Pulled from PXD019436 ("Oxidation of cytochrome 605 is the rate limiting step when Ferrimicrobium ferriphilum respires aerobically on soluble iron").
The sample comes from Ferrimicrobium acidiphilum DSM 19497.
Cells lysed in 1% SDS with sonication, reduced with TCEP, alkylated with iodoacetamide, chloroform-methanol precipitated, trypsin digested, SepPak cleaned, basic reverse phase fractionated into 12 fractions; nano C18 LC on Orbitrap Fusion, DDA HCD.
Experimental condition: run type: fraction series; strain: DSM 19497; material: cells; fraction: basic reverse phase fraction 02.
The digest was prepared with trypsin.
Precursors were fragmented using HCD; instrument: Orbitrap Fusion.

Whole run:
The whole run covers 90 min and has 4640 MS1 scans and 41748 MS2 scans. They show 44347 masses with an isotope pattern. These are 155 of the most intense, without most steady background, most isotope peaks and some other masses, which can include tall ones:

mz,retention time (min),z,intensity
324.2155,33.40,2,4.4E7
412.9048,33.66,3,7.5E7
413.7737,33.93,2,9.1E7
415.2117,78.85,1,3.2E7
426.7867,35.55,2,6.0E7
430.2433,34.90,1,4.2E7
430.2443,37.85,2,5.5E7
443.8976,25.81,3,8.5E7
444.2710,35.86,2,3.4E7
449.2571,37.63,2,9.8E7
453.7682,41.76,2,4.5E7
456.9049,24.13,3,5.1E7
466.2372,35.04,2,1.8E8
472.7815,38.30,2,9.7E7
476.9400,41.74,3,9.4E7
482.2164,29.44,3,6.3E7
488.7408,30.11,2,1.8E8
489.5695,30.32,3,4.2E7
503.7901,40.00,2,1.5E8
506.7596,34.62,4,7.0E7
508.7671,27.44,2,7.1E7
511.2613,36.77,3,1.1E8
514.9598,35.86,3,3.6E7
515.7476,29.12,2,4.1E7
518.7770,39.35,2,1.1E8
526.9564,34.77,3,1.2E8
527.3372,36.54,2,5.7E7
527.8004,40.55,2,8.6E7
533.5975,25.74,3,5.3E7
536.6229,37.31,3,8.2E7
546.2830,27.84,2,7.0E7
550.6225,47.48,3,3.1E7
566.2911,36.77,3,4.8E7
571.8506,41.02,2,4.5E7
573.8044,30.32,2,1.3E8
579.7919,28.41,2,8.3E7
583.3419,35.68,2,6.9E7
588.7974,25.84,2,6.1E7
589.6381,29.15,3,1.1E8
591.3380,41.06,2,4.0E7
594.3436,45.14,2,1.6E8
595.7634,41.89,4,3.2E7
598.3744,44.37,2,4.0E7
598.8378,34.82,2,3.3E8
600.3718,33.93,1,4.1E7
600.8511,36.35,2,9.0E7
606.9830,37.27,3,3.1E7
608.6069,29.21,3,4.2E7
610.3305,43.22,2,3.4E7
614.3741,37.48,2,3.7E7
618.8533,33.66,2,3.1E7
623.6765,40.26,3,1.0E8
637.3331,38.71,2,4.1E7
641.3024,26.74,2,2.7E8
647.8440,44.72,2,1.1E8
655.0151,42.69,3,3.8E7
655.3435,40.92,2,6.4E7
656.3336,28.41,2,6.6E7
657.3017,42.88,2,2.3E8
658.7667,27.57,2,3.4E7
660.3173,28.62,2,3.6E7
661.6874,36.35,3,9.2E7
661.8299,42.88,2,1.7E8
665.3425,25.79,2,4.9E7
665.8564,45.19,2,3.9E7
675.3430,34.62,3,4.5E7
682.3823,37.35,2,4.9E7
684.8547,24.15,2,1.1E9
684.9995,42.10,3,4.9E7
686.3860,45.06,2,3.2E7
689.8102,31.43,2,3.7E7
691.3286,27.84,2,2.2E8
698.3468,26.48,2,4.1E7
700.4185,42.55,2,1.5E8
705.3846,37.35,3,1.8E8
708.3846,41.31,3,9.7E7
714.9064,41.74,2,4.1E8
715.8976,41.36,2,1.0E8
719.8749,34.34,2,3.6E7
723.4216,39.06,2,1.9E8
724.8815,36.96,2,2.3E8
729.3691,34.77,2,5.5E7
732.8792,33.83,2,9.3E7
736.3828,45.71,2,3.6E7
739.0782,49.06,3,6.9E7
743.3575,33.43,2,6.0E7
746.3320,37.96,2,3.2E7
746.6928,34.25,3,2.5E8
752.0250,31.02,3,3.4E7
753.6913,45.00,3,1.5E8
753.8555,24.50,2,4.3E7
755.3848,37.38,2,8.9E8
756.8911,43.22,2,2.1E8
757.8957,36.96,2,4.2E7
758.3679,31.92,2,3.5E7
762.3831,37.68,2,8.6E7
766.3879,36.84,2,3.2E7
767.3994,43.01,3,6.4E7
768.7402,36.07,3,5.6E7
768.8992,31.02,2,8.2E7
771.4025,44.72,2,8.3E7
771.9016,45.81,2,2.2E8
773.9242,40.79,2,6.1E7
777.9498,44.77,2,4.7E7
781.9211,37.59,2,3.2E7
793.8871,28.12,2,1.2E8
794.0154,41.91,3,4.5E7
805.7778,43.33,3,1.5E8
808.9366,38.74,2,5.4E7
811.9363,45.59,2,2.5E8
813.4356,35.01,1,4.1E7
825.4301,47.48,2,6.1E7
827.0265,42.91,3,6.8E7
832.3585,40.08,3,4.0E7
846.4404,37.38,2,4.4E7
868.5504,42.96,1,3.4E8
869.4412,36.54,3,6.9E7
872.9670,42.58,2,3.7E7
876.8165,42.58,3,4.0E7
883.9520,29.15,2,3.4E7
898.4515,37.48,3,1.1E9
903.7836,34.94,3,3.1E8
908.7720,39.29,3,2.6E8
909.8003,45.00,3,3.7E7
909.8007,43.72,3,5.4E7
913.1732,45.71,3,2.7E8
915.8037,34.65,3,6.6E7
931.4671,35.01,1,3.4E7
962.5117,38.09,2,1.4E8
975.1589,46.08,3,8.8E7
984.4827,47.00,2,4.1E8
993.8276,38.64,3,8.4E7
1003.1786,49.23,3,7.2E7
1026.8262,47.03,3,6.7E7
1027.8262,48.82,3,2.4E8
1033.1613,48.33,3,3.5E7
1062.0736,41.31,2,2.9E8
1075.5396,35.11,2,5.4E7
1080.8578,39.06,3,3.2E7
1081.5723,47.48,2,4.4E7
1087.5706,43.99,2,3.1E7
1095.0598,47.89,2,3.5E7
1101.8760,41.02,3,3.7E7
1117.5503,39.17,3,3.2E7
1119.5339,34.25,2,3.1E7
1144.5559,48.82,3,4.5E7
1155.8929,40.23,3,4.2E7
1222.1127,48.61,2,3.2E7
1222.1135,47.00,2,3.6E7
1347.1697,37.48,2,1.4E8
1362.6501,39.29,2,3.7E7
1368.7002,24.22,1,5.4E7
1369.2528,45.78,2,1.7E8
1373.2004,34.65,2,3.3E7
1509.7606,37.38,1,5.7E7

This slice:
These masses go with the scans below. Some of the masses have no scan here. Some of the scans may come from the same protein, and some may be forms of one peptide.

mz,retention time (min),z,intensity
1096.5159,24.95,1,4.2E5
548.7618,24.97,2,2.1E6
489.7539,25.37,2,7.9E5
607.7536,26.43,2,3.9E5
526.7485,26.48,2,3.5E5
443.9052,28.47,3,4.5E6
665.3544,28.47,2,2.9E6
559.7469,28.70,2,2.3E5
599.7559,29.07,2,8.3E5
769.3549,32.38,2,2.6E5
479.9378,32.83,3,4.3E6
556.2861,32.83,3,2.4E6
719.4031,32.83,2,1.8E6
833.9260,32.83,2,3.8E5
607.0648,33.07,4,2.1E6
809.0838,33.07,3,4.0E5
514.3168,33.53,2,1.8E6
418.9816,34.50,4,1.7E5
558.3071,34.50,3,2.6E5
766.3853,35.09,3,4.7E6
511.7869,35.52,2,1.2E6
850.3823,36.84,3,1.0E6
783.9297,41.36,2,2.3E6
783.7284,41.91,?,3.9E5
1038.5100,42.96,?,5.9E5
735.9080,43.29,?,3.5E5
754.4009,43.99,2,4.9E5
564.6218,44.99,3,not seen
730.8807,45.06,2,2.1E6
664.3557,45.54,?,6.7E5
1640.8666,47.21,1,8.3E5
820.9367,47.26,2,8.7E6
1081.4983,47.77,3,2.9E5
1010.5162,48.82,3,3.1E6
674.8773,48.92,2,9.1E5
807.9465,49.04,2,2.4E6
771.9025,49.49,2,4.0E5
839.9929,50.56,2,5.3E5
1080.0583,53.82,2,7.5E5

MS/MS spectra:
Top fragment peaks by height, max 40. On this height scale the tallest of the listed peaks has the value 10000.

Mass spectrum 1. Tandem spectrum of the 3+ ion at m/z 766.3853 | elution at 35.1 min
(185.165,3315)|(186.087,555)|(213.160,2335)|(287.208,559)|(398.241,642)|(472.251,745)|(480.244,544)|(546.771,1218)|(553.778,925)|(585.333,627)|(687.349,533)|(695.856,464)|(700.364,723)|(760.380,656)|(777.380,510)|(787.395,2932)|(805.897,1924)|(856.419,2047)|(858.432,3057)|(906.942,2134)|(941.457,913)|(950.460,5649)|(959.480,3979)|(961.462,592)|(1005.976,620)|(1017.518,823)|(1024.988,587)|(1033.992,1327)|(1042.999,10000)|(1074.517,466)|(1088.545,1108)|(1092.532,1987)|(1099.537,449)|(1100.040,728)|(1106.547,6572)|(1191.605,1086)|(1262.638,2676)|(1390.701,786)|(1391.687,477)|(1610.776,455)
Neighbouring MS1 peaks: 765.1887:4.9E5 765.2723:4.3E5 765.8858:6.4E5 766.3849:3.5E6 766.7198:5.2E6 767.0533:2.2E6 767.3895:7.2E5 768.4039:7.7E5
Ion assignments:
472.251	y4
585.333	y5 +L
700.364	y6 +D
787.395	y7 +S
858.432	y8 +A
959.480	y9 +T
480.244	y9 2+
1106.547	y10 +F
553.778	y10 2+
1262.638	y12 +GV
1390.701	y13 +Q
695.856	y13 2+
777.380	y14 2+ +Y
1610.776	y15 +G
805.897	y15 2+
856.419	y16 2+ +T
906.942	y17 2+ +T
950.460	y18 2+ +S
1042.999	y20 2+ +GQ
1099.537	y21 2+ +L
213.160	b2 +VL
398.241	b4 +GQ
1092.532	b11
1191.605	b12 +V
1088.545	y10-H2O
1005.976	y19-NH3 2+
1033.992	y20-H2O 2+
1074.517	b11-H2O
185.165	a2
760.380	precursor-H2O 3+
186.087	internal GQ
1100.040	y21 2+ iso1
Possible peptides:
1. VLGQSTTGYQGVFTASDLSTHK (0.99)

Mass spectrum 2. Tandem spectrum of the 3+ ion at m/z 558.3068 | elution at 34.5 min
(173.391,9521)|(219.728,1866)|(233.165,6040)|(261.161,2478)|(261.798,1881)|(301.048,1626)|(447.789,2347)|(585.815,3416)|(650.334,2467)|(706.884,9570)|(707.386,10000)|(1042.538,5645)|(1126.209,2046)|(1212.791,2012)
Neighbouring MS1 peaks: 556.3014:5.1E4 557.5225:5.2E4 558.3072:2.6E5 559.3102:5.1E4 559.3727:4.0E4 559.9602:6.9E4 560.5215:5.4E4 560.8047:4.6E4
Ion assignments:
1042.538	y10
585.815	y11 2+ +K
706.884	y13 2+ +IE
261.161	b2 +FL
233.165	a2
707.386	y13 2+ iso1
Possible peptides:
1. FLIEKPFGHDLASAK (0.90)

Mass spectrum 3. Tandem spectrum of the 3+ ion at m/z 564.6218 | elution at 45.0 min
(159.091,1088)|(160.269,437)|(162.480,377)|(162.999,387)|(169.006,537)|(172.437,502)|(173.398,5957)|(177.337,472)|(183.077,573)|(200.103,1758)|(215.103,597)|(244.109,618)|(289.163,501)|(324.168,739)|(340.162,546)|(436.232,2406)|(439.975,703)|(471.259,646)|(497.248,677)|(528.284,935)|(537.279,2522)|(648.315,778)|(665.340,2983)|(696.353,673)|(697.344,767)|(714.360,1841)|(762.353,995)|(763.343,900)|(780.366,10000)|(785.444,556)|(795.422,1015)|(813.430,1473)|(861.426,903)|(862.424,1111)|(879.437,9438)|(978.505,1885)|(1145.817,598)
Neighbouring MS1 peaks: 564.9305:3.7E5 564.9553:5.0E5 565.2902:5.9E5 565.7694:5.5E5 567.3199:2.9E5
Ion assignments:
289.163	y2 +NR
436.232	y3 +F
537.279	y4 +T
665.340	y5 +Q
780.366	y6 +D
879.437	y7 +V
978.505	y8 +V
200.103	b2 +AQ
471.259	b5 +SAL
528.284	b6 +G
714.360	b7 +W
813.430	b8 +V
648.315	y5-NH3
324.168	y5-H2O 2+
762.353	y6-H2O
763.343	y6-NH3
861.426	y7-H2O
183.077	b2-NH3
340.162	b4-H2O
696.353	b7-H2O
795.422	b8-H2O
215.103	internal VD
244.109	internal GW
159.091	W immonium
Possible peptides:
1. AQSALGWVVDQTFNR (0.99)

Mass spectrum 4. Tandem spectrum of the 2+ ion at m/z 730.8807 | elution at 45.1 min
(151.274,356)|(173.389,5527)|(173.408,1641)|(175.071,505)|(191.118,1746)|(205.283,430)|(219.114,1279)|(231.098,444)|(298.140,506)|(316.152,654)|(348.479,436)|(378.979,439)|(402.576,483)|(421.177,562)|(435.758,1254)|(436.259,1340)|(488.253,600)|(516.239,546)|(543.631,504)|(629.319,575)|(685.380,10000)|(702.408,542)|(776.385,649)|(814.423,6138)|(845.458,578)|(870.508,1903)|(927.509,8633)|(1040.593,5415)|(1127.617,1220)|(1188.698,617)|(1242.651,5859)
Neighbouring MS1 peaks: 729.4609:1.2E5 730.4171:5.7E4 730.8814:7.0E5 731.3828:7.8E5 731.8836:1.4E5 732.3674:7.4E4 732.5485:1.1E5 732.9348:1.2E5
Ion assignments:
685.380	y5
814.423	y6 +E
927.509	y7 +L
1040.593	y8 +I
1127.617	y9 +S
1242.651	y10 +N[+0.9840]
219.114	b2 +FA
421.177	b4 +N[+0.9840]S
776.385	b7 +ILE
191.118	a2
298.140	internal N[+0.9840]SI-H2O
316.152	internal N[+0.9840]SI
Possible peptides:
1. FAN[+0.9840]SILEPLWNR (0.70)
2. FAN[+0.9840]SLLEPLWNR (0.25)

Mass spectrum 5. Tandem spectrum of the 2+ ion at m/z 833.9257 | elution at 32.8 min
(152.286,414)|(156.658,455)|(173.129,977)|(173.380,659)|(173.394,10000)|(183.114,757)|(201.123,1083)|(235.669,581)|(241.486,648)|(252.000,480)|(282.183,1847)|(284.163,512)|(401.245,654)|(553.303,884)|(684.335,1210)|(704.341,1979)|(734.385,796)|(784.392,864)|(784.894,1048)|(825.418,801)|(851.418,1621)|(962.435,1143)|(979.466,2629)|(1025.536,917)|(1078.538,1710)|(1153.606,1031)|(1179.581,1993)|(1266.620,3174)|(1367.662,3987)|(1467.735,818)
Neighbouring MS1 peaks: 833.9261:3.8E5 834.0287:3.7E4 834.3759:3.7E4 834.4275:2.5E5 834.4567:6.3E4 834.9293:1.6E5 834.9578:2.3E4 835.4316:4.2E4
Ion assignments:
704.341	y6
851.418	y7 +F
979.466	y8 +Q
1078.538	y9 +V
1179.581	y10 +T
1266.620	y11 +S
1367.662	y12 +T
684.335	y12 2+
784.392	y14 2+ +TV
201.123	b2 +VT
401.245	b4 +VT
962.435	y8-NH3
183.114	b2-H2O
282.183	b3-H2O
173.129	a2
825.418	precursor-NH3 2+
784.894	y14 2+ iso1
Possible peptides:
1. VTVTSTVQFSHFGEK (0.99)

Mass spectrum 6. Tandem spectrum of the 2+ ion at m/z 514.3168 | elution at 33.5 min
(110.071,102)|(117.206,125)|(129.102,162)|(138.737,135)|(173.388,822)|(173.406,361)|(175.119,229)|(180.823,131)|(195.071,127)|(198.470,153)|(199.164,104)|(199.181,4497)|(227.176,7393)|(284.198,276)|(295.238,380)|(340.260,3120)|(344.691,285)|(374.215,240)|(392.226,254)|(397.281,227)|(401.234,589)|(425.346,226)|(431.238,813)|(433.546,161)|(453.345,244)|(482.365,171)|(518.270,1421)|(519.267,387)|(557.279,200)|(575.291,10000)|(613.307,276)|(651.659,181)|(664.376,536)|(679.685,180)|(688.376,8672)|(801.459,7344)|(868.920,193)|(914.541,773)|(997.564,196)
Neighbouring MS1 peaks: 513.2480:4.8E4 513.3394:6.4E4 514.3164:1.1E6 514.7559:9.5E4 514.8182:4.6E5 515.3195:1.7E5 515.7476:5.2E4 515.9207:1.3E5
Ion assignments:
175.119	y1 +R
374.215	y4 +GAA
431.238	y5 +G
518.270	y6 +S
575.291	y7 +G
688.376	y8 +L
344.691	y8 2+
801.459	y9 +I
401.234	y9 2+
914.541	y10 +L
227.176	b2 +IL
340.260	b3 +I
453.345	b4 +L
557.279	y7-H2O
392.226	y9-H2O 2+
199.181	a2
425.346	a4
284.198	internal ILG
397.281	internal LILG
Possible peptides:
1. ILILGSGGAAR (0.99)

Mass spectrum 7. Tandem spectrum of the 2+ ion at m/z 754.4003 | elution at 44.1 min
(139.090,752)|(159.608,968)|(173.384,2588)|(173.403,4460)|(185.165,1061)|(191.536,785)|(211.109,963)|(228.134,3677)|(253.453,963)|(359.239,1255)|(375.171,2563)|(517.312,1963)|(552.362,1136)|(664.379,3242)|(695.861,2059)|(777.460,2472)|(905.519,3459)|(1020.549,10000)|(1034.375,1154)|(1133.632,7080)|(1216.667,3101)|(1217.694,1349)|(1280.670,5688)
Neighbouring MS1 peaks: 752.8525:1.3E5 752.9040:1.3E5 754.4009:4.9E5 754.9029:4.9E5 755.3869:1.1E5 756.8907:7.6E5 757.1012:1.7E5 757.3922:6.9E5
Ion assignments:
359.239	y3 +IAR
517.312	y5 +SA
664.379	y6 +F
777.460	y7 +L
905.519	y8 +Q
1020.549	y9 +D
1133.632	y10 +I
1280.670	y11 +M[+15.9949]
228.134	b2 +VQ
375.171	b3 +M[+15.9949]
1216.667	y11-CH4SO
695.861	y12-H2O 2+
211.109	b2-NH3
Possible peptides:
1. VQM[+15.9949]IDQLFSAIAR (0.99)

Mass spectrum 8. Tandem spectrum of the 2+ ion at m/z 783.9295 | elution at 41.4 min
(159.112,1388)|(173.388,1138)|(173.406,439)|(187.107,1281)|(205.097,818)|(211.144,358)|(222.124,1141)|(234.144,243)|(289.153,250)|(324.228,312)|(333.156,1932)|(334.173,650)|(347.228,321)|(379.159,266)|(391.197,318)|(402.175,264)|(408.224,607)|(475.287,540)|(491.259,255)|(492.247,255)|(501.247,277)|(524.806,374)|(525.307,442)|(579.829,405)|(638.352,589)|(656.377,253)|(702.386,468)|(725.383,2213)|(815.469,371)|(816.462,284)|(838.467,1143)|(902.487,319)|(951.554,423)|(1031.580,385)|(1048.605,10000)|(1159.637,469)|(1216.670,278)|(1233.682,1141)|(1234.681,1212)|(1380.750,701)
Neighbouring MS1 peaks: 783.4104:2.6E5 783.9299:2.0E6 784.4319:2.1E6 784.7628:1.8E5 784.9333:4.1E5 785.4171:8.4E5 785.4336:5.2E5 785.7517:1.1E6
Ion assignments:
234.144	y2 +SK
347.228	y3 +L
475.287	y4 +Q
638.352	y5 +Y
725.383	y6 +S
838.467	y7 +I
951.554	y8 +L
1048.605	y9 +P
524.806	y9 2+
1233.682	y11 +GQ
1380.750	y12 +F
187.107	b2 +SV
334.173	b3 +F
391.197	b4 +G
1031.580	y9-NH3
1159.637	y10-NH3
579.829	y10-H2O 2+
501.247	b5-H2O
159.112	a2
205.097	internal FG
211.144	internal PL
324.228	internal PLI
333.156	internal FGQ
379.159	internal SYQ
492.247	internal ISYQ
702.386	internal PLISYQ
525.307	y9 2+ iso1
1234.681	y11 iso1
Possible peptides:
1. SVFGQPLISYQLSK (0.99)

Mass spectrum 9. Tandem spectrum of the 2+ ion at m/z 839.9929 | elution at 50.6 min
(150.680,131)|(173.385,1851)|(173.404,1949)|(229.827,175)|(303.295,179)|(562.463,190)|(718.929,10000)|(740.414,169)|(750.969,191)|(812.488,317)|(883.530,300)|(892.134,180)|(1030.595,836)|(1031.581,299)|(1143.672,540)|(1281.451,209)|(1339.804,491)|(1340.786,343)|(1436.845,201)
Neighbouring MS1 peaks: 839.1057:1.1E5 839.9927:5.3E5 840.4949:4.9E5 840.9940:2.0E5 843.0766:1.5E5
Ion assignments:
812.488	y8
883.530	y9 +A
1030.595	y10 +F
1143.672	y11 +L
1339.804	y13 +PV
1436.845	y14 +P
718.929	y14 2+
Possible peptides:
1. EIPPVLFAPVVEAVAK (0.90)

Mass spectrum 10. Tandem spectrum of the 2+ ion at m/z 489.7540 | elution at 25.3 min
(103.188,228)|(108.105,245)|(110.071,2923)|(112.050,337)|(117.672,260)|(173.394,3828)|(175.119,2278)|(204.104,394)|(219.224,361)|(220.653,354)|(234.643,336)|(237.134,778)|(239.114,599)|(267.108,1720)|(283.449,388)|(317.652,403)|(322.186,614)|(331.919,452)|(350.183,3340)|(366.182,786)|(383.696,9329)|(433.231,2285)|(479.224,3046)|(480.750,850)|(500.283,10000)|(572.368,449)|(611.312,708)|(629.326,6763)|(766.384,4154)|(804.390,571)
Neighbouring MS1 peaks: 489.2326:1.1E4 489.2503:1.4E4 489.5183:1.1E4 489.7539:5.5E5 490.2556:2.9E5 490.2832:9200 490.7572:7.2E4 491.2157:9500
Ion assignments:
175.119	y1 +R
500.283	y4 +PLD
629.326	y5 +E
766.384	y6 +H
383.696	y6 2+
433.231	y7 2+ +V
350.183	b3 +[+42.0106]-AVH
479.224	b4 +E
804.390	b7 +PLD
611.312	y5-H2O
322.186	a3
480.750	precursor-H2O 2+
237.134	internal VH
239.114	internal HE-CO
267.108	internal HE
110.071	H immonium
Possible peptides:
1. [+42.0106]-AVHEPLDR (0.99)

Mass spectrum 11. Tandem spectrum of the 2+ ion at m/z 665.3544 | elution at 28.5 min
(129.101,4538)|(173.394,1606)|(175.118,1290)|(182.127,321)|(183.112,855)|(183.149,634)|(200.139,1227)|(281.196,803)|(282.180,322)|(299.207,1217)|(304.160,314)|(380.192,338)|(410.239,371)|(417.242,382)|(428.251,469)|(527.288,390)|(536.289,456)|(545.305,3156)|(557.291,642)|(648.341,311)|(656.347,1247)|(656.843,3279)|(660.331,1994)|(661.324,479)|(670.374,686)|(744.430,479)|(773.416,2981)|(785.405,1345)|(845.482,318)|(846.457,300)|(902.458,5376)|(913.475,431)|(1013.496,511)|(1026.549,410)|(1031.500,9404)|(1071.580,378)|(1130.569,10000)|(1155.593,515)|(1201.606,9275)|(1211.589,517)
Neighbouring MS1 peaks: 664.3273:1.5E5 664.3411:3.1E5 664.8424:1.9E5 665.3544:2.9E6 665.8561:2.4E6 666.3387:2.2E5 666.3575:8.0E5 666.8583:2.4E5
Ion assignments:
175.118	y1 +R
304.160	y2 +E
417.242	y3 +L
545.305	y4 +Q
660.331	y5 +D
773.416	y6 +L
902.458	y7 +E
1031.500	y8 +E
1130.569	y9 +V
1201.606	y10 +A
200.139	b2 +KA
299.207	b3 +V
428.251	b4 +E
557.291	b5 +E
670.374	b6 +L
785.405	b7 +D
913.475	b8 +Q
1026.549	b9 +L
1155.593	b10 +E
527.288	y4-H2O
1013.496	y8-H2O
182.127	b2-H2O
183.112	b2-NH3
281.196	b3-H2O
282.180	b3-NH3
410.239	b4-H2O
656.347	precursor-H2O 2+
656.843	precursor-NH3 2+
Possible peptides:
1. KAVEELDQLER (0.99)

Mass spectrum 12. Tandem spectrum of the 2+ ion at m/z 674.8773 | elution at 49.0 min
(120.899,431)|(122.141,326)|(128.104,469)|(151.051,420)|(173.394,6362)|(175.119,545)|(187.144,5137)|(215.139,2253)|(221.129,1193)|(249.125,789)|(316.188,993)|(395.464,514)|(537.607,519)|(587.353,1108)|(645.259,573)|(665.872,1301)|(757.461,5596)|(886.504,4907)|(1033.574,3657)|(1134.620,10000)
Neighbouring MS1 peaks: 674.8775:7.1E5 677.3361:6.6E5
Ion assignments:
175.119	y1 +R
587.353	y5
757.461	y7 +GL
886.504	y8 +E
1033.574	y9 +F
1134.620	y10 +T
215.139	b2 +TI
316.188	b3 +T
187.144	a2
665.872	precursor-H2O 2+
221.129	internal TF-CO
249.125	internal TF
Possible peptides:
1. TITFEGLDALLR (0.99)

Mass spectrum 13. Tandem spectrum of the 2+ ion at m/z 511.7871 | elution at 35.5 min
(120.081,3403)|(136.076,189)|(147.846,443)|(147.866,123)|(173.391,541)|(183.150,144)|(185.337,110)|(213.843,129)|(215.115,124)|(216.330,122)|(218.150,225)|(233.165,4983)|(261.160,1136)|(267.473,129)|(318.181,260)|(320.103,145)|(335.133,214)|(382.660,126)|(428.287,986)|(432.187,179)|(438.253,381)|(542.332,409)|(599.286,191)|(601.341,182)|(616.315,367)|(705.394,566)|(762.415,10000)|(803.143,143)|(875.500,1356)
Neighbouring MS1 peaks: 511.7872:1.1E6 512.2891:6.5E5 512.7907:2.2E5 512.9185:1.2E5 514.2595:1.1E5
Ion assignments:
218.150	y2 +AK
428.287	y4 +PI
542.332	y5 +N
705.394	y6 +Y
762.415	y7 +G
875.500	y8 +L
438.253	y8 2+
261.160	b2 +FL
318.181	b3 +G
233.165	a2
335.133	internal GYN
432.187	internal GYNP
120.081	F immonium
136.076	Y immonium
Possible peptides:
1. FLGYNPIAK (0.99)

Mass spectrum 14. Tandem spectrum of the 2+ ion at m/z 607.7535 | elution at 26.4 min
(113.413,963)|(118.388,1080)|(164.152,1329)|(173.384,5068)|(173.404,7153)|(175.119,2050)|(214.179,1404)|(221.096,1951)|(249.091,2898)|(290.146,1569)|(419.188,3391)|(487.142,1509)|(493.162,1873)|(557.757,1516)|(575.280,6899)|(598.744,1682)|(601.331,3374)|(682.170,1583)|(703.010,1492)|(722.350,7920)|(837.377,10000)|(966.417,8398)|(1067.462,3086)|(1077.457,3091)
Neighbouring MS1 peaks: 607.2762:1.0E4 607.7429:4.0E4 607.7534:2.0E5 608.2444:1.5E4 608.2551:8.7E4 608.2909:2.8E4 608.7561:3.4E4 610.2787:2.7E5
Ion assignments:
175.119	y1 +R
290.146	y2 +D
419.188	y3 +E
575.280	y5 +GV
722.350	y6 +F
837.377	y7 +D
966.417	y8 +E
1067.462	y9 +T
249.091	b2 +M[+15.9949]T
493.162	b4 +ED
221.096	a2
598.744	precursor-H2O 2+
Possible peptides:
1. M[+15.9949]TEDFGVEDR (0.99)

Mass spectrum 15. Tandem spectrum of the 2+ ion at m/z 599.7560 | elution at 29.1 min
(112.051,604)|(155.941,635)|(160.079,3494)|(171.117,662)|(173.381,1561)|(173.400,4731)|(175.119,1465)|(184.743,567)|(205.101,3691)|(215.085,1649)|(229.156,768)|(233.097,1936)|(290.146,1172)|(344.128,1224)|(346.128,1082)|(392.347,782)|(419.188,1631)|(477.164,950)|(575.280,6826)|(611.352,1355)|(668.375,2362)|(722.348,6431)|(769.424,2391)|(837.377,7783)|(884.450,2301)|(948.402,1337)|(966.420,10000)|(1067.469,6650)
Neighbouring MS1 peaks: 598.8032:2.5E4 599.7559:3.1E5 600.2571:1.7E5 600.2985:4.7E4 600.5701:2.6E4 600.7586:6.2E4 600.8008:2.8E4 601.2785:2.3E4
Relative to scan 14, the neutral mass is about 16.00 Da lighter. The peaks in common include that scan's y1, y2, y3, y5, y6, y7, y8 and y9. Moved by the same mass: scan 14's b2 to 233.097, b4 to 477.164.
Ion assignments:
175.119	y1 +R
290.146	y2 +D
419.188	y3 +E
575.280	y5 +GV
722.348	y6 +F
837.377	y7 +D
966.420	y8 +E
1067.469	y9 +T
233.097	b2 +MT
477.164	b4 +ED
948.402	y8-H2O
215.085	b2-H2O
344.128	b3-H2O
205.101	a2
346.128	internal TED
Possible peptides:
1. MTEDFGVEDR (0.99)

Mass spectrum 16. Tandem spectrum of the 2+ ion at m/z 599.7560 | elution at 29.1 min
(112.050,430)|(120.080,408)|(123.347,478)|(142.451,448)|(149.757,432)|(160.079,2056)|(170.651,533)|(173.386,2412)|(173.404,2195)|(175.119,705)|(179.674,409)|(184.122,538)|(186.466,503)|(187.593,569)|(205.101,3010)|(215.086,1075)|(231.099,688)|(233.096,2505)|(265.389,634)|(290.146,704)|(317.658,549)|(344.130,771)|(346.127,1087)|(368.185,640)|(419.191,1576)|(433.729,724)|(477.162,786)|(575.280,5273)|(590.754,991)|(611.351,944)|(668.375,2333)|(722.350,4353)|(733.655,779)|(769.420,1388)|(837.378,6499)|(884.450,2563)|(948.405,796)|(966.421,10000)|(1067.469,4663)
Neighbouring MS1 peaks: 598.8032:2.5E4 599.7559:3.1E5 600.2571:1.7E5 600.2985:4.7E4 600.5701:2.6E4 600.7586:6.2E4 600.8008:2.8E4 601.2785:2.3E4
The same precursor as scan 15 and at about the same time. Shared peaks include that scan's y1, y2, y3, y5, y6, y7, y8 and y9.
Ion assignments:
175.119	y1 +R
290.146	y2 +D
419.191	y3 +E
575.280	y5 +GV
722.350	y6 +F
837.378	y7 +D
966.421	y8 +E
1067.469	y9 +T
233.096	b2 +MT
477.162	b4 +ED
948.405	y8-H2O
215.086	b2-H2O
344.130	b3-H2O
205.101	a2
590.754	precursor-H2O 2+
231.099	internal TE
346.127	internal TED
120.080	F immonium
Possible peptides:
1. MTEDFGVEDR (0.99)

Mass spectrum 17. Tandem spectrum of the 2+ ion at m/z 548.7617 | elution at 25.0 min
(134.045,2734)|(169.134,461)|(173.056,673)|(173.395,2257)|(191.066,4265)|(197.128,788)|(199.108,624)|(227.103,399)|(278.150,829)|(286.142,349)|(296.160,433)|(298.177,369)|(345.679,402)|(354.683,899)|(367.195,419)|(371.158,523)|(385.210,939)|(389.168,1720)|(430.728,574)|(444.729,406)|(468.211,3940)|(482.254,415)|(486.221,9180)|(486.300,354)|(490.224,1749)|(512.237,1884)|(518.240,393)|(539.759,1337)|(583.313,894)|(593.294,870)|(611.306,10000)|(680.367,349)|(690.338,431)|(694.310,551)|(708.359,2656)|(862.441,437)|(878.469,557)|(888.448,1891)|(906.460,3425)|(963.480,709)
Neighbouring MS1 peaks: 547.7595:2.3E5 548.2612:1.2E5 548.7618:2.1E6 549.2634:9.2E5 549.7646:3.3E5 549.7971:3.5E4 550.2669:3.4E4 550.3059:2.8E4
Ion assignments:
134.045	y1 +D
191.066	y2 +G
389.168	y4 +PT
486.221	y5 +P
197.128	b2 +VP
298.177	b3 +T
385.210	b4 +S
611.306	b6 +PE
708.359	b7 +P
906.460	b9 +PT
963.480	b10 +G
173.056	y2-H2O
371.158	y4-H2O
468.211	y5-H2O
694.310	y7-H2O
367.195	b4-H2O
593.294	b6-H2O
888.448	b9-H2O
169.134	a2
583.313	a6
680.367	a7
878.469	a9
539.759	precursor-H2O 2+
199.108	internal PT
227.103	internal PE
278.150	internal PPT-H2O
286.142	internal PTS
296.160	internal PPT
512.237	internal PTSPE
Possible peptides:
1. VPTSPEPPTGD (0.95)

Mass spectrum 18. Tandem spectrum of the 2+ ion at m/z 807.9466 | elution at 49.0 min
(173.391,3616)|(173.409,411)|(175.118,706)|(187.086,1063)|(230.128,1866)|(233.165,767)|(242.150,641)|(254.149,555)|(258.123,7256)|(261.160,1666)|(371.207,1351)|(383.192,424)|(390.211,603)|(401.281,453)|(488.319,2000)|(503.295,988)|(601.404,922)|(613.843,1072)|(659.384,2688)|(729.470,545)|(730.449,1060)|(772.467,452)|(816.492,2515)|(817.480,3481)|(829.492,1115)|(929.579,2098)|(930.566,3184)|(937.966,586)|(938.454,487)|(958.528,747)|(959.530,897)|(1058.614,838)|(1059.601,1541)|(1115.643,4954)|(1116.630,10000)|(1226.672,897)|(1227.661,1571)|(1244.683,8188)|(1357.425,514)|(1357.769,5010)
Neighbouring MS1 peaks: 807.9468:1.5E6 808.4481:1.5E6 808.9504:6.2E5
Ion assignments:
175.118	y1 +R
401.281	y3 +LL
488.319	y4 +S
601.404	y5 +I
730.449	y6 +Q[+0.9840]
817.480	y7 +S
930.566	y8 +L
1059.601	y9 +E
1116.630	y10 +G
1244.683	y11 +Q
1357.769	y12 +L
258.123	b2 +AW
371.207	b3 +L
1226.672	y11-H2O
1227.661	y11-NH3
613.843	y11-H2O 2+
230.128	a2
242.150	internal LQ
Possible peptides:
1. AWLQGELSQ[+0.9840]ISLLR (0.80)
2. AWLQ[+0.9840]GELSQISLLR (0.15)

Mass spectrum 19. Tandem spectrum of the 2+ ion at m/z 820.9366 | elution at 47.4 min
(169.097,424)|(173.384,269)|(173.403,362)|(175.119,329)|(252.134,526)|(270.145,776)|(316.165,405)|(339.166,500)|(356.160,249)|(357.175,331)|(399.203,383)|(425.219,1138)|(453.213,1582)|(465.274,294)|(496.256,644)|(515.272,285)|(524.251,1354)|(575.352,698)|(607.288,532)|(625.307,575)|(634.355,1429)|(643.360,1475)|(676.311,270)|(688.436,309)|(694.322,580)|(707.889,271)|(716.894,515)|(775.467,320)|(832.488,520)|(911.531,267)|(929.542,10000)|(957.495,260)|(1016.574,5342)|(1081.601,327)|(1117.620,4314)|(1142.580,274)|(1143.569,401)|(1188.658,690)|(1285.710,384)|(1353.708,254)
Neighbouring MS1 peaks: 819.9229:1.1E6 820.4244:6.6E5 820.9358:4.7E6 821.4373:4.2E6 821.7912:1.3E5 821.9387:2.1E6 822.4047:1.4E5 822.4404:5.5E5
Ion assignments:
175.119	y1 +R
575.352	y5
688.436	y6 +I
775.467	y7 +S
832.488	y8 +G
929.542	y9 +P
465.274	y9 2+
1016.574	y10 +S
1117.620	y11 +T
1188.658	y12 +A
1285.710	y13 +P
643.360	y13 2+
716.894	y14 2+ +F
356.160	b3 +[-17.0265]-QPF
453.213	b4 +P
524.251	b5 +A
911.531	y9-H2O
634.355	y13-H2O 2+
707.889	y14-H2O 2+
607.288	b6-H2O
694.322	b7-H2O
425.219	a4
496.256	a5
169.097	internal PA
252.134	internal PAT-H2O
270.145	internal PAT
316.165	internal FPA
357.175	internal PATS
Possible peptides:
1. [-17.0265]-QPFPATSPGSISSLLR (0.99)

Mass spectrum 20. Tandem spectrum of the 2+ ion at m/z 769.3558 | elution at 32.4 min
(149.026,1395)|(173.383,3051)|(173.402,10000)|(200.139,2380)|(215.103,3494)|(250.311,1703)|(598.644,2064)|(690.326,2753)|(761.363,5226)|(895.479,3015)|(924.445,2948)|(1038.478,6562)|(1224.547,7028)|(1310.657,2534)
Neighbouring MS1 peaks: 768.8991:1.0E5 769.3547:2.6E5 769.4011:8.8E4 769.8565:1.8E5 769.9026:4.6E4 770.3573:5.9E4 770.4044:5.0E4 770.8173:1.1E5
Ion assignments:
690.326	y6
761.363	y7 +A
924.445	y8 +Y
1038.478	y9 +N
1224.547	y11 +GE
215.103	b2 +VD
Possible peptides:
1. VDVGENYADELADK (0.90)

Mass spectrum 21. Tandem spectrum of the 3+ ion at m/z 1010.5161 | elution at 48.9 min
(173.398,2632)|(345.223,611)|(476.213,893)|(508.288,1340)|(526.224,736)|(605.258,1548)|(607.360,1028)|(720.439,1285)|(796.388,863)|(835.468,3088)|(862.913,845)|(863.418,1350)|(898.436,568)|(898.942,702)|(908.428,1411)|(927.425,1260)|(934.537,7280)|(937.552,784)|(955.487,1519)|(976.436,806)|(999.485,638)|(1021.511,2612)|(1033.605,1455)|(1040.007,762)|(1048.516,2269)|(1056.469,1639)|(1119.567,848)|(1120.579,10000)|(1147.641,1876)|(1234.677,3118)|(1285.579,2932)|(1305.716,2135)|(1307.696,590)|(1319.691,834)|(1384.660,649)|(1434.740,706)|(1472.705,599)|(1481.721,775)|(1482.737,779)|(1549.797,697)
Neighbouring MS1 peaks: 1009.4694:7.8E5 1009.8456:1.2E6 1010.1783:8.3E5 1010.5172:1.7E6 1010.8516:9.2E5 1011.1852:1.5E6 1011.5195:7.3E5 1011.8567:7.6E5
Ion assignments:
345.223	y3 +AVR
508.288	y4 +Y
607.360	y5 +V
720.439	y6 +I
835.468	y7 +D
934.537	y8 +V
1033.605	y9 +V
1147.641	y10 +N
1234.677	y11 +S
1305.716	y12 +A
955.487	y17 2+
526.224	b5
908.428	b8 +PWV
1021.511	b9 +I
1120.579	b10 +V
862.913	b15 2+
898.436	b16 2+ +A
1048.516	b19 2+ +SNV
476.213	internal PTYN
605.258	internal PTYNE
863.418	b15 2+ iso1
898.942	b16 2+ iso1
Possible peptides:
1. TASEHPWVIVPTYNEASNVVDIVYAVR (0.99)

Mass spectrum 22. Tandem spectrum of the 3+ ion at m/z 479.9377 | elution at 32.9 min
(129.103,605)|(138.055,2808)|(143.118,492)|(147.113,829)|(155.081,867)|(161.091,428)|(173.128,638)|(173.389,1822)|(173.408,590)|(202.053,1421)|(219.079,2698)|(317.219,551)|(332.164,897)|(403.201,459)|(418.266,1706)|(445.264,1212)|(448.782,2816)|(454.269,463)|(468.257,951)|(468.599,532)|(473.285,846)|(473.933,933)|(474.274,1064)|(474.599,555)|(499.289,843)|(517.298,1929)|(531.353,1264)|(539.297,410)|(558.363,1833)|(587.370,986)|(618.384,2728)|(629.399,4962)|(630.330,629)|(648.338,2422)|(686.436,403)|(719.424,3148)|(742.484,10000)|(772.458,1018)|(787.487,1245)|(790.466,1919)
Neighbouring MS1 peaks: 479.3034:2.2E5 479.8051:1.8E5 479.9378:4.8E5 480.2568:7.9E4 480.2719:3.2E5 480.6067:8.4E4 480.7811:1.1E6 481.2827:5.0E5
Ion assignments:
147.113	y1 +K
317.219	y3 +GL
418.266	y4 +T
531.353	y5 +L
618.384	y6 +S
719.424	y7 +T
790.466	y8 +A
517.298	b5
648.338	b6 +M
129.103	y1-H2O
772.458	y8-H2O
499.289	b5-H2O
630.330	b6-H2O
473.933	precursor-H2O 3+
Possible peptides:
1. KLTSSMATSLTGLK (0.99)
Further peaks fit a co-eluting peptide: AM[+15.9949]LAAALGVK, 2+, precursor 480.78. Ions: b2 219.079, b3 332.164, b4 403.201, y6 558.363, y7 629.399, y8 742.484

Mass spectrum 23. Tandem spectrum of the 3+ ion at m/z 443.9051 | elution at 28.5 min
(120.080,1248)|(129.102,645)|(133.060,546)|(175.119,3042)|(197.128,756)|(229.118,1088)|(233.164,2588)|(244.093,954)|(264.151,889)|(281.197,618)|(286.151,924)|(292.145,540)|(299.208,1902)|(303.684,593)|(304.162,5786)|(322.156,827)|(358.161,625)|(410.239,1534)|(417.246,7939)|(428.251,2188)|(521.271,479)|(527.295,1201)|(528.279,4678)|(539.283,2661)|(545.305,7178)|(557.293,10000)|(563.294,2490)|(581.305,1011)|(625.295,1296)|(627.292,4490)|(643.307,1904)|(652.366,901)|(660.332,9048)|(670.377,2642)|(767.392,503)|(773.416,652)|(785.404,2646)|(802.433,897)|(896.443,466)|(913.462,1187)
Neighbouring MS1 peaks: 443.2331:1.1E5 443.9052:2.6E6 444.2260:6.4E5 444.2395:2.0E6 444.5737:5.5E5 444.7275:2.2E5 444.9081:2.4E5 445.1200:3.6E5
The same neutral mass as scan 11, in a different charge state and at about the same time. Shared peaks include that scan's b7, b8, y1, y2, y3, y4, y5 and y6.
Ion assignments:
175.119	y1 +R
304.162	y2 +E
417.246	y3 +L
545.305	y4 +Q
660.332	y5 +D
773.416	y6 +L
299.208	b3 +KAV
428.251	b4 +E
557.293	b5 +E
670.377	b6 +L
785.404	b7 +D
913.462	b8 +Q
286.151	y2-H2O
527.295	y4-H2O
528.279	y4-NH3
264.151	y4-H2O 2+
643.307	y5-NH3
322.156	y5-NH3 2+
281.197	b3-H2O
410.239	b4-H2O
539.283	b5-H2O
652.366	b6-H2O
767.392	b7-H2O
896.443	b8-NH3
229.118	internal VE
244.093	internal DQ
358.161	internal VEE
Possible peptides:
1. KAVEELDQLER (0.99)

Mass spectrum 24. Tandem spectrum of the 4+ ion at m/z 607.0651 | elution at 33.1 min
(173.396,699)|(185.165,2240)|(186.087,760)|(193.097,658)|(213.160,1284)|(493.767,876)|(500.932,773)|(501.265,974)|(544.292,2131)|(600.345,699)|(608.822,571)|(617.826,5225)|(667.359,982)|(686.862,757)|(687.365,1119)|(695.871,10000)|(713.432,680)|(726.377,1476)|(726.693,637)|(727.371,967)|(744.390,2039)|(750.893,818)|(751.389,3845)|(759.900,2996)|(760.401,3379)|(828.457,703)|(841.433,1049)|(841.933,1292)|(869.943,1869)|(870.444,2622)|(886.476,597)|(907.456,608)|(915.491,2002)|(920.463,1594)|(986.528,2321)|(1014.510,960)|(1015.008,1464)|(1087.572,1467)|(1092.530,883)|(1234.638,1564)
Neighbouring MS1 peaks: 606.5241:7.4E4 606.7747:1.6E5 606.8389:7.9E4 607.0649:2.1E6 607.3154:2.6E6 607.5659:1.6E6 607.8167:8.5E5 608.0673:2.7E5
Against scan 1, the neutral mass is about 128.10 Da heavier. The peaks in common include that scan's b2 and b11. Shifted by that mass: scan 1's y4 to 600.345 (y5 here), y5 to 713.432 (y6 here), y6 to 828.457 (y7 here), y7 to 915.491 (y8 here), y8 to 986.528 (y9 here).
Ion assignments:
600.345	y5
713.432	y6 +L
828.457	y7 +D
915.491	y8 +S
986.528	y9 +A
493.767	y9 2+
1087.572	y10 +T
544.292	y10 2+
1234.638	y11 +F
617.826	y11 2+
667.359	y12 2+ +V
695.871	y13 2+ +G
759.900	y14 2+ +Q
841.433	y15 2+ +Y
869.943	y16 2+ +G
920.463	y17 2+ +T
1014.510	y19 2+ +ST
213.160	b2 +VL
687.365	b7
744.390	b8 +G
907.456	b9 +Y
1092.530	b11 +QG
608.822	y11-H2O 2+
686.862	y13-H2O 2+
750.893	y14-H2O 2+
751.389	y14-NH3 2+
726.377	b8-H2O
185.165	a2
186.087	internal GQ
760.401	y14 2+ iso1
841.933	y15 2+ iso1
870.444	y16 2+ iso1
1015.008	y19 2+ iso1
Possible peptides:
1. VLGQSTTGYQGVFTASDLSTHKK (0.99)

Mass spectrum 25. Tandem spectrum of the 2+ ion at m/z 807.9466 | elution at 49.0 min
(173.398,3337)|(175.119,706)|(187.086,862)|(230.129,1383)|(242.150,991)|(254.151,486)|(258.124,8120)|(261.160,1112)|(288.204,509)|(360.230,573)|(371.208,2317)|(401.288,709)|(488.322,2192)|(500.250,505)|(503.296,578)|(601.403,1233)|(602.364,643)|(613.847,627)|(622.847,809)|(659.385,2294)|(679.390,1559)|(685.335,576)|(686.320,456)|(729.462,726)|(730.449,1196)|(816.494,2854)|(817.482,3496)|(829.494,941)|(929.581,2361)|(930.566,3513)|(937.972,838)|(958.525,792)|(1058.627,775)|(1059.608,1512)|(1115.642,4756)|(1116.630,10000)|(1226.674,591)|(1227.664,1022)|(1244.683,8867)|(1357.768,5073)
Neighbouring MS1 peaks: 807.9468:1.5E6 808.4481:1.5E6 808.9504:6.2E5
Ion assignments:
175.119	y1 +R
288.204	y2 +L
401.288	y3 +L
488.322	y4 +S
601.403	y5 +I
729.462	y6 +Q
816.494	y7 +S
929.581	y8 +L
1058.627	y9 +E
1115.642	y10 +G
1244.683	y11 +Q[+0.9840]
622.847	y11 2+
1357.768	y12 +L
679.390	y12 2+
258.124	b2 +AW
371.208	b3 +L
500.250	b4 +Q[+0.9840]
686.320	b6 +GE
1226.674	y11-H2O
1227.664	y11-NH3
613.847	y11-H2O 2+
230.129	a2
242.150	internal QI
Possible peptides:
1. AWLQ[+0.9840]GELSQISLLR (0.75)
2. AWLQGELSQ[+0.9840]ISLLR (0.20)

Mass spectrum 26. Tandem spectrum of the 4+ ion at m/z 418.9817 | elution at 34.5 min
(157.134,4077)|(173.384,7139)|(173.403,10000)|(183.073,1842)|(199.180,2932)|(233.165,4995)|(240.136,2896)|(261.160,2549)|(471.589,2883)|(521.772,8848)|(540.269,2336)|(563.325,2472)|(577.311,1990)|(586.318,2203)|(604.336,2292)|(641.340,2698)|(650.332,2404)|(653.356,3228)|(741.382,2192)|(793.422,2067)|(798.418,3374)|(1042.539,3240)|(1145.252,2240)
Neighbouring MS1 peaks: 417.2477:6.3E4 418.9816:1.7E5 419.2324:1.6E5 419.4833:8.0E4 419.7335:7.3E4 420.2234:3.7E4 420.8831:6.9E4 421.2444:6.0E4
Ion assignments:
604.336	y6
741.382	y7 +H
798.418	y8 +G
1042.539	y10 +PF
521.772	y10 2+
650.332	y12 2+ +EK
471.589	y13 3+ +I
261.160	b2 +FL
586.318	y6-H2O
577.311	y11-NH3 2+
641.340	y12-H2O 2+
233.165	a2
Possible peptides:
1. FLIEKPFGHDLASAK (0.90)

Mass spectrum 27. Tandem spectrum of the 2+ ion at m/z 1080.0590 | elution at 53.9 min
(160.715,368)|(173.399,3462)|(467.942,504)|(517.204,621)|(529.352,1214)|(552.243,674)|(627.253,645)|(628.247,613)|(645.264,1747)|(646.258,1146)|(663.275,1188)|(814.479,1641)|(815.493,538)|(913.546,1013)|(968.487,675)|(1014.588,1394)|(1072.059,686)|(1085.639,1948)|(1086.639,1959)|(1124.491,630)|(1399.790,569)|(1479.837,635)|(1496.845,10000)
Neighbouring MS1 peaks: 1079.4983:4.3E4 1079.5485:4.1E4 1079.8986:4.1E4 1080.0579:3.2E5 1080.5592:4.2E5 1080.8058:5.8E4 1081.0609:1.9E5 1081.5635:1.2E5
Ion assignments: none
Possible peptides: unknown

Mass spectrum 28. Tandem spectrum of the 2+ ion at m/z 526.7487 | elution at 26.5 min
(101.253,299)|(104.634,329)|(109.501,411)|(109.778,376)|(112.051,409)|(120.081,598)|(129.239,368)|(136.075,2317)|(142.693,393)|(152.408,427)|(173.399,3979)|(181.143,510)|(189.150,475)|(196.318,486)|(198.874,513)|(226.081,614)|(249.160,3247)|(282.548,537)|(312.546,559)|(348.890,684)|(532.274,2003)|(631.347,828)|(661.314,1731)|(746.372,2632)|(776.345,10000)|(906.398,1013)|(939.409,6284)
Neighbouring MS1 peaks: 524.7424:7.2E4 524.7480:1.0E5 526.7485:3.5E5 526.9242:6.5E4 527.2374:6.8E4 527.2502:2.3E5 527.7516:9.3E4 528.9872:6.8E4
Ion assignments:
532.274	y4
661.314	y5 +E
776.345	y6 +D
939.409	y7 +Y
249.160	a2
136.075	Y immonium
Possible peptides:
1. IYDEIRDE (0.99)

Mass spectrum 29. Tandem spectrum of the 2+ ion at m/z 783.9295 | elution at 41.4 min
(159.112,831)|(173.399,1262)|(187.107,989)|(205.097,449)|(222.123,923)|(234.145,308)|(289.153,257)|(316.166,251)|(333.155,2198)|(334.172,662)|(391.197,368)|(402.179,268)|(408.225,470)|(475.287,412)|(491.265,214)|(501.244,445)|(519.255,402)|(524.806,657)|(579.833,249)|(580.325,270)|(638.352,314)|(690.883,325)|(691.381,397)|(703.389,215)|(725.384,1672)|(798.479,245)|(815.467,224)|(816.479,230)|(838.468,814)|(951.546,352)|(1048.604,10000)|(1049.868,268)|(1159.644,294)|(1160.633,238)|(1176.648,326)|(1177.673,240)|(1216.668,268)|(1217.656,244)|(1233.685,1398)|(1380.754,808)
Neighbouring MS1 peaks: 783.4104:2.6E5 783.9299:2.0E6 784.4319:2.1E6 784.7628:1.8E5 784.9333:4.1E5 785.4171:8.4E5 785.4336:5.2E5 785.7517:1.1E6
Same precursor as scan 8 and at about the same time. Recurring here: scan 8's y5, y6, y7, y8, y9, y9 2+, y11 and y12.
Ion assignments:
234.145	y2 +SK
475.287	y4 +QL
638.352	y5 +Y
725.384	y6 +S
838.468	y7 +I
951.546	y8 +L
1048.604	y9 +P
524.806	y9 2+
1176.648	y10 +Q
1233.685	y11 +G
1380.754	y12 +F
690.883	y12 2+
187.107	b2 +SV
334.172	b3 +F
391.197	b4 +G
519.255	b5 +Q
1159.644	y10-NH3
579.833	y10-H2O 2+
580.325	y10-NH3 2+
1216.668	y11-NH3
316.166	b3-H2O
501.244	b5-H2O
159.112	a2
491.265	a5
205.097	internal FG
333.155	internal FGQ
691.381	y12 2+ iso1
Possible peptides:
1. SVFGQPLISYQLSK (0.99)

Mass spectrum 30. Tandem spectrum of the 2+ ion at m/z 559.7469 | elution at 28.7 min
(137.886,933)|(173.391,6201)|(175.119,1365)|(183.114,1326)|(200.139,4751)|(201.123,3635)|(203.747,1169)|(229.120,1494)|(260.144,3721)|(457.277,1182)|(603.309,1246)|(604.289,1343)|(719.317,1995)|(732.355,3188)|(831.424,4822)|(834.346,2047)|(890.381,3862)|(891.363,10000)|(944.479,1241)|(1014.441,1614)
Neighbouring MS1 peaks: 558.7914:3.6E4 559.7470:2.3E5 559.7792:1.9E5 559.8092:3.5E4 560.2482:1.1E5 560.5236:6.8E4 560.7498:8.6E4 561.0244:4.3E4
Ion assignments:
175.119	y1 +R
604.289	y4 +WQD
719.317	y5 +N[+0.9840]
834.346	y6 +D
891.363	y7 +G
200.139	a2
Possible peptides:
1. NLGDN[+0.9840]WQDR (0.95)

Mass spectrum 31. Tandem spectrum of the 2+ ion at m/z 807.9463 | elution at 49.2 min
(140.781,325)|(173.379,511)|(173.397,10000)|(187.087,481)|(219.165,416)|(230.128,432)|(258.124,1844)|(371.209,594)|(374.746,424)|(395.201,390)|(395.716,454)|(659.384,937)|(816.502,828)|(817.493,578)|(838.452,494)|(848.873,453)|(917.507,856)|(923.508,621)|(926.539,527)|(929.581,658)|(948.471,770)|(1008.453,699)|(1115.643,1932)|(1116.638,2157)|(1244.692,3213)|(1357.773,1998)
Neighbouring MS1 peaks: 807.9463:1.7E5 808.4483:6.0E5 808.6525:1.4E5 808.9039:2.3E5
Ion assignments:
816.502	y7
929.581	y8 +L
1115.643	y10 +GE
1244.692	y11 +Q[+0.9840]
1357.773	y12 +L
258.124	b2 +AW
371.209	b3 +L
230.128	a2
1116.638	y10 iso1
Possible peptides:
1. AWLQ[+0.9840]GELSQISLLR (0.40)

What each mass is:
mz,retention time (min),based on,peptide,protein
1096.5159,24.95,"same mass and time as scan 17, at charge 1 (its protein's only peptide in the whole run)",VPTSPEPPTGD,Uncharacterized protein (A0A0D8FRK3) (rests on one peptide)
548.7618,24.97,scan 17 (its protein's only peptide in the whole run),VPTSPEPPTGD,Uncharacterized protein (A0A0D8FRK3) (rests on one peptide)
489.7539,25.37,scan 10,[+42.0106]-AVHEPLDR,resA
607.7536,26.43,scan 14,M[+15.9949]TEDFGVEDR,zwf2
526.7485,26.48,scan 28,IYDEIRDE,Uncharacterized protein (A0A0D8FWN4)
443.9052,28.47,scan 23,KAVEELDQLER,sigA
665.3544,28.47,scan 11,KAVEELDQLER,sigA
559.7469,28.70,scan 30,NLGDN[+0.9840]WQDR,Phosphorylated carbohydrates phosphatase (A0A0D8FU21)
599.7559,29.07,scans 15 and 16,MTEDFGVEDR,zwf2
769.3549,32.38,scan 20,VDVGENYADELADK,Alanine racemase N-terminal domain-containing protein (A0A0D8FTM9)
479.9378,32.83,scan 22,KLTSSMATSLTGLK,Lipoprotein (A0A0D8FV87)
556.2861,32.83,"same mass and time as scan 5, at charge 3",VTVTSTVQFSHFGEK,Lipoprotein (A0A0D8FV87)
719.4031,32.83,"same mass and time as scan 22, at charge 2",KLTSSMATSLTGLK,Lipoprotein (A0A0D8FV87)
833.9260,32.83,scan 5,VTVTSTVQFSHFGEK,Lipoprotein (A0A0D8FV87)
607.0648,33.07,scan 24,VLGQSTTGYQGVFTASDLSTHKK,Lipoprotein (A0A0D8FV87)
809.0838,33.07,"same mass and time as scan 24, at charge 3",VLGQSTTGYQGVFTASDLSTHKK,Lipoprotein (A0A0D8FV87)
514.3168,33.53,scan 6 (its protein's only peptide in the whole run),ILILGSGGAAR,aroE (rests on one peptide)
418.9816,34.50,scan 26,FLIEKPFGHDLASAK,zwf2
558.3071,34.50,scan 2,FLIEKPFGHDLASAK,zwf2
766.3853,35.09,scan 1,VLGQSTTGYQGVFTASDLSTHK,Lipoprotein (A0A0D8FV87)
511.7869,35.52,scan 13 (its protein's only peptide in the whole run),FLGYNPIAK,qacA3 (rests on one peptide)
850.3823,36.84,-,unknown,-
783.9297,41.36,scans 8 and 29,SVFGQPLISYQLSK,mmgC2
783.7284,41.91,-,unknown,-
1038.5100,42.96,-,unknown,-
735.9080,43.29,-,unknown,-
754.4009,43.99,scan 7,VQM[+15.9949]IDQLFSAIAR,Uncharacterized protein (A0A0D8FWN4)
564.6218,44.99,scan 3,AQSALGWVVDQTFNR,argJ
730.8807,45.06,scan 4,FAN[+0.9840]SILEPLWNR (I or L uncertain),zwf1
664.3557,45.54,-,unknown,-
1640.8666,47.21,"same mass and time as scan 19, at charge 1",[-17.0265]-QPFPATSPGSISSLLR,Lipoprotein (A0A0D8FV87)
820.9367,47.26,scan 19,[-17.0265]-QPFPATSPGSISSLLR,Lipoprotein (A0A0D8FV87)
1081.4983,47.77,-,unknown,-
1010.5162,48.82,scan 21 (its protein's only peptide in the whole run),TASEHPWVIVPTYNEASNVVDIVYAVR,Undecaprenyl-phosphate mannosyltransferase (A0A0D8FRK5) (rests on one peptide)
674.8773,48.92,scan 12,TITFEGLDALLR,Phosphorylated carbohydrates phosphatase (A0A0D8FU21)
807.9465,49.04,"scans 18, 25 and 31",AWLQGELSQ[+0.9840]ISLLR (site uncertain),Uncharacterized protein (A0A0D8FWN4)
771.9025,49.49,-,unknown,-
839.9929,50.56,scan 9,EIPPVLFAPVVEAVAK,zwf2
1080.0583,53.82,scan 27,unknown,-

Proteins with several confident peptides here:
- Scans 1, 5, 19, 22 and 24: 5 peptides of Lipoprotein (FEAC_11280, A0A0D8FV87). These scans cover residues 111-126, 139-175 and 205-219 of its 236 residues.
- Scans 2, 9, 14, 15, 16 and 26: 3 peptides of Glucose-6-phosphate 1-dehydrogenase (zwf2, A0A0D8FTF9). These scans cover residues 121-136, 145-159 and 215-224 of its 471 residues.
- Scans 7, 18, 25 and 28: 3 peptides of Uncharacterized protein (FEAC_07730, A0A0D8FWN4). These scans cover residues 65-77, 172-185 and 294-301 of its 331 residues. Scan 31 may belong here too.
- Scans 12 and 30: 2 peptides of Phosphorylated carbohydrates phosphatase (FEAC_25140, A0A0D8FU21). These scans cover residues 120-131 and 133-141 of its 251 residues.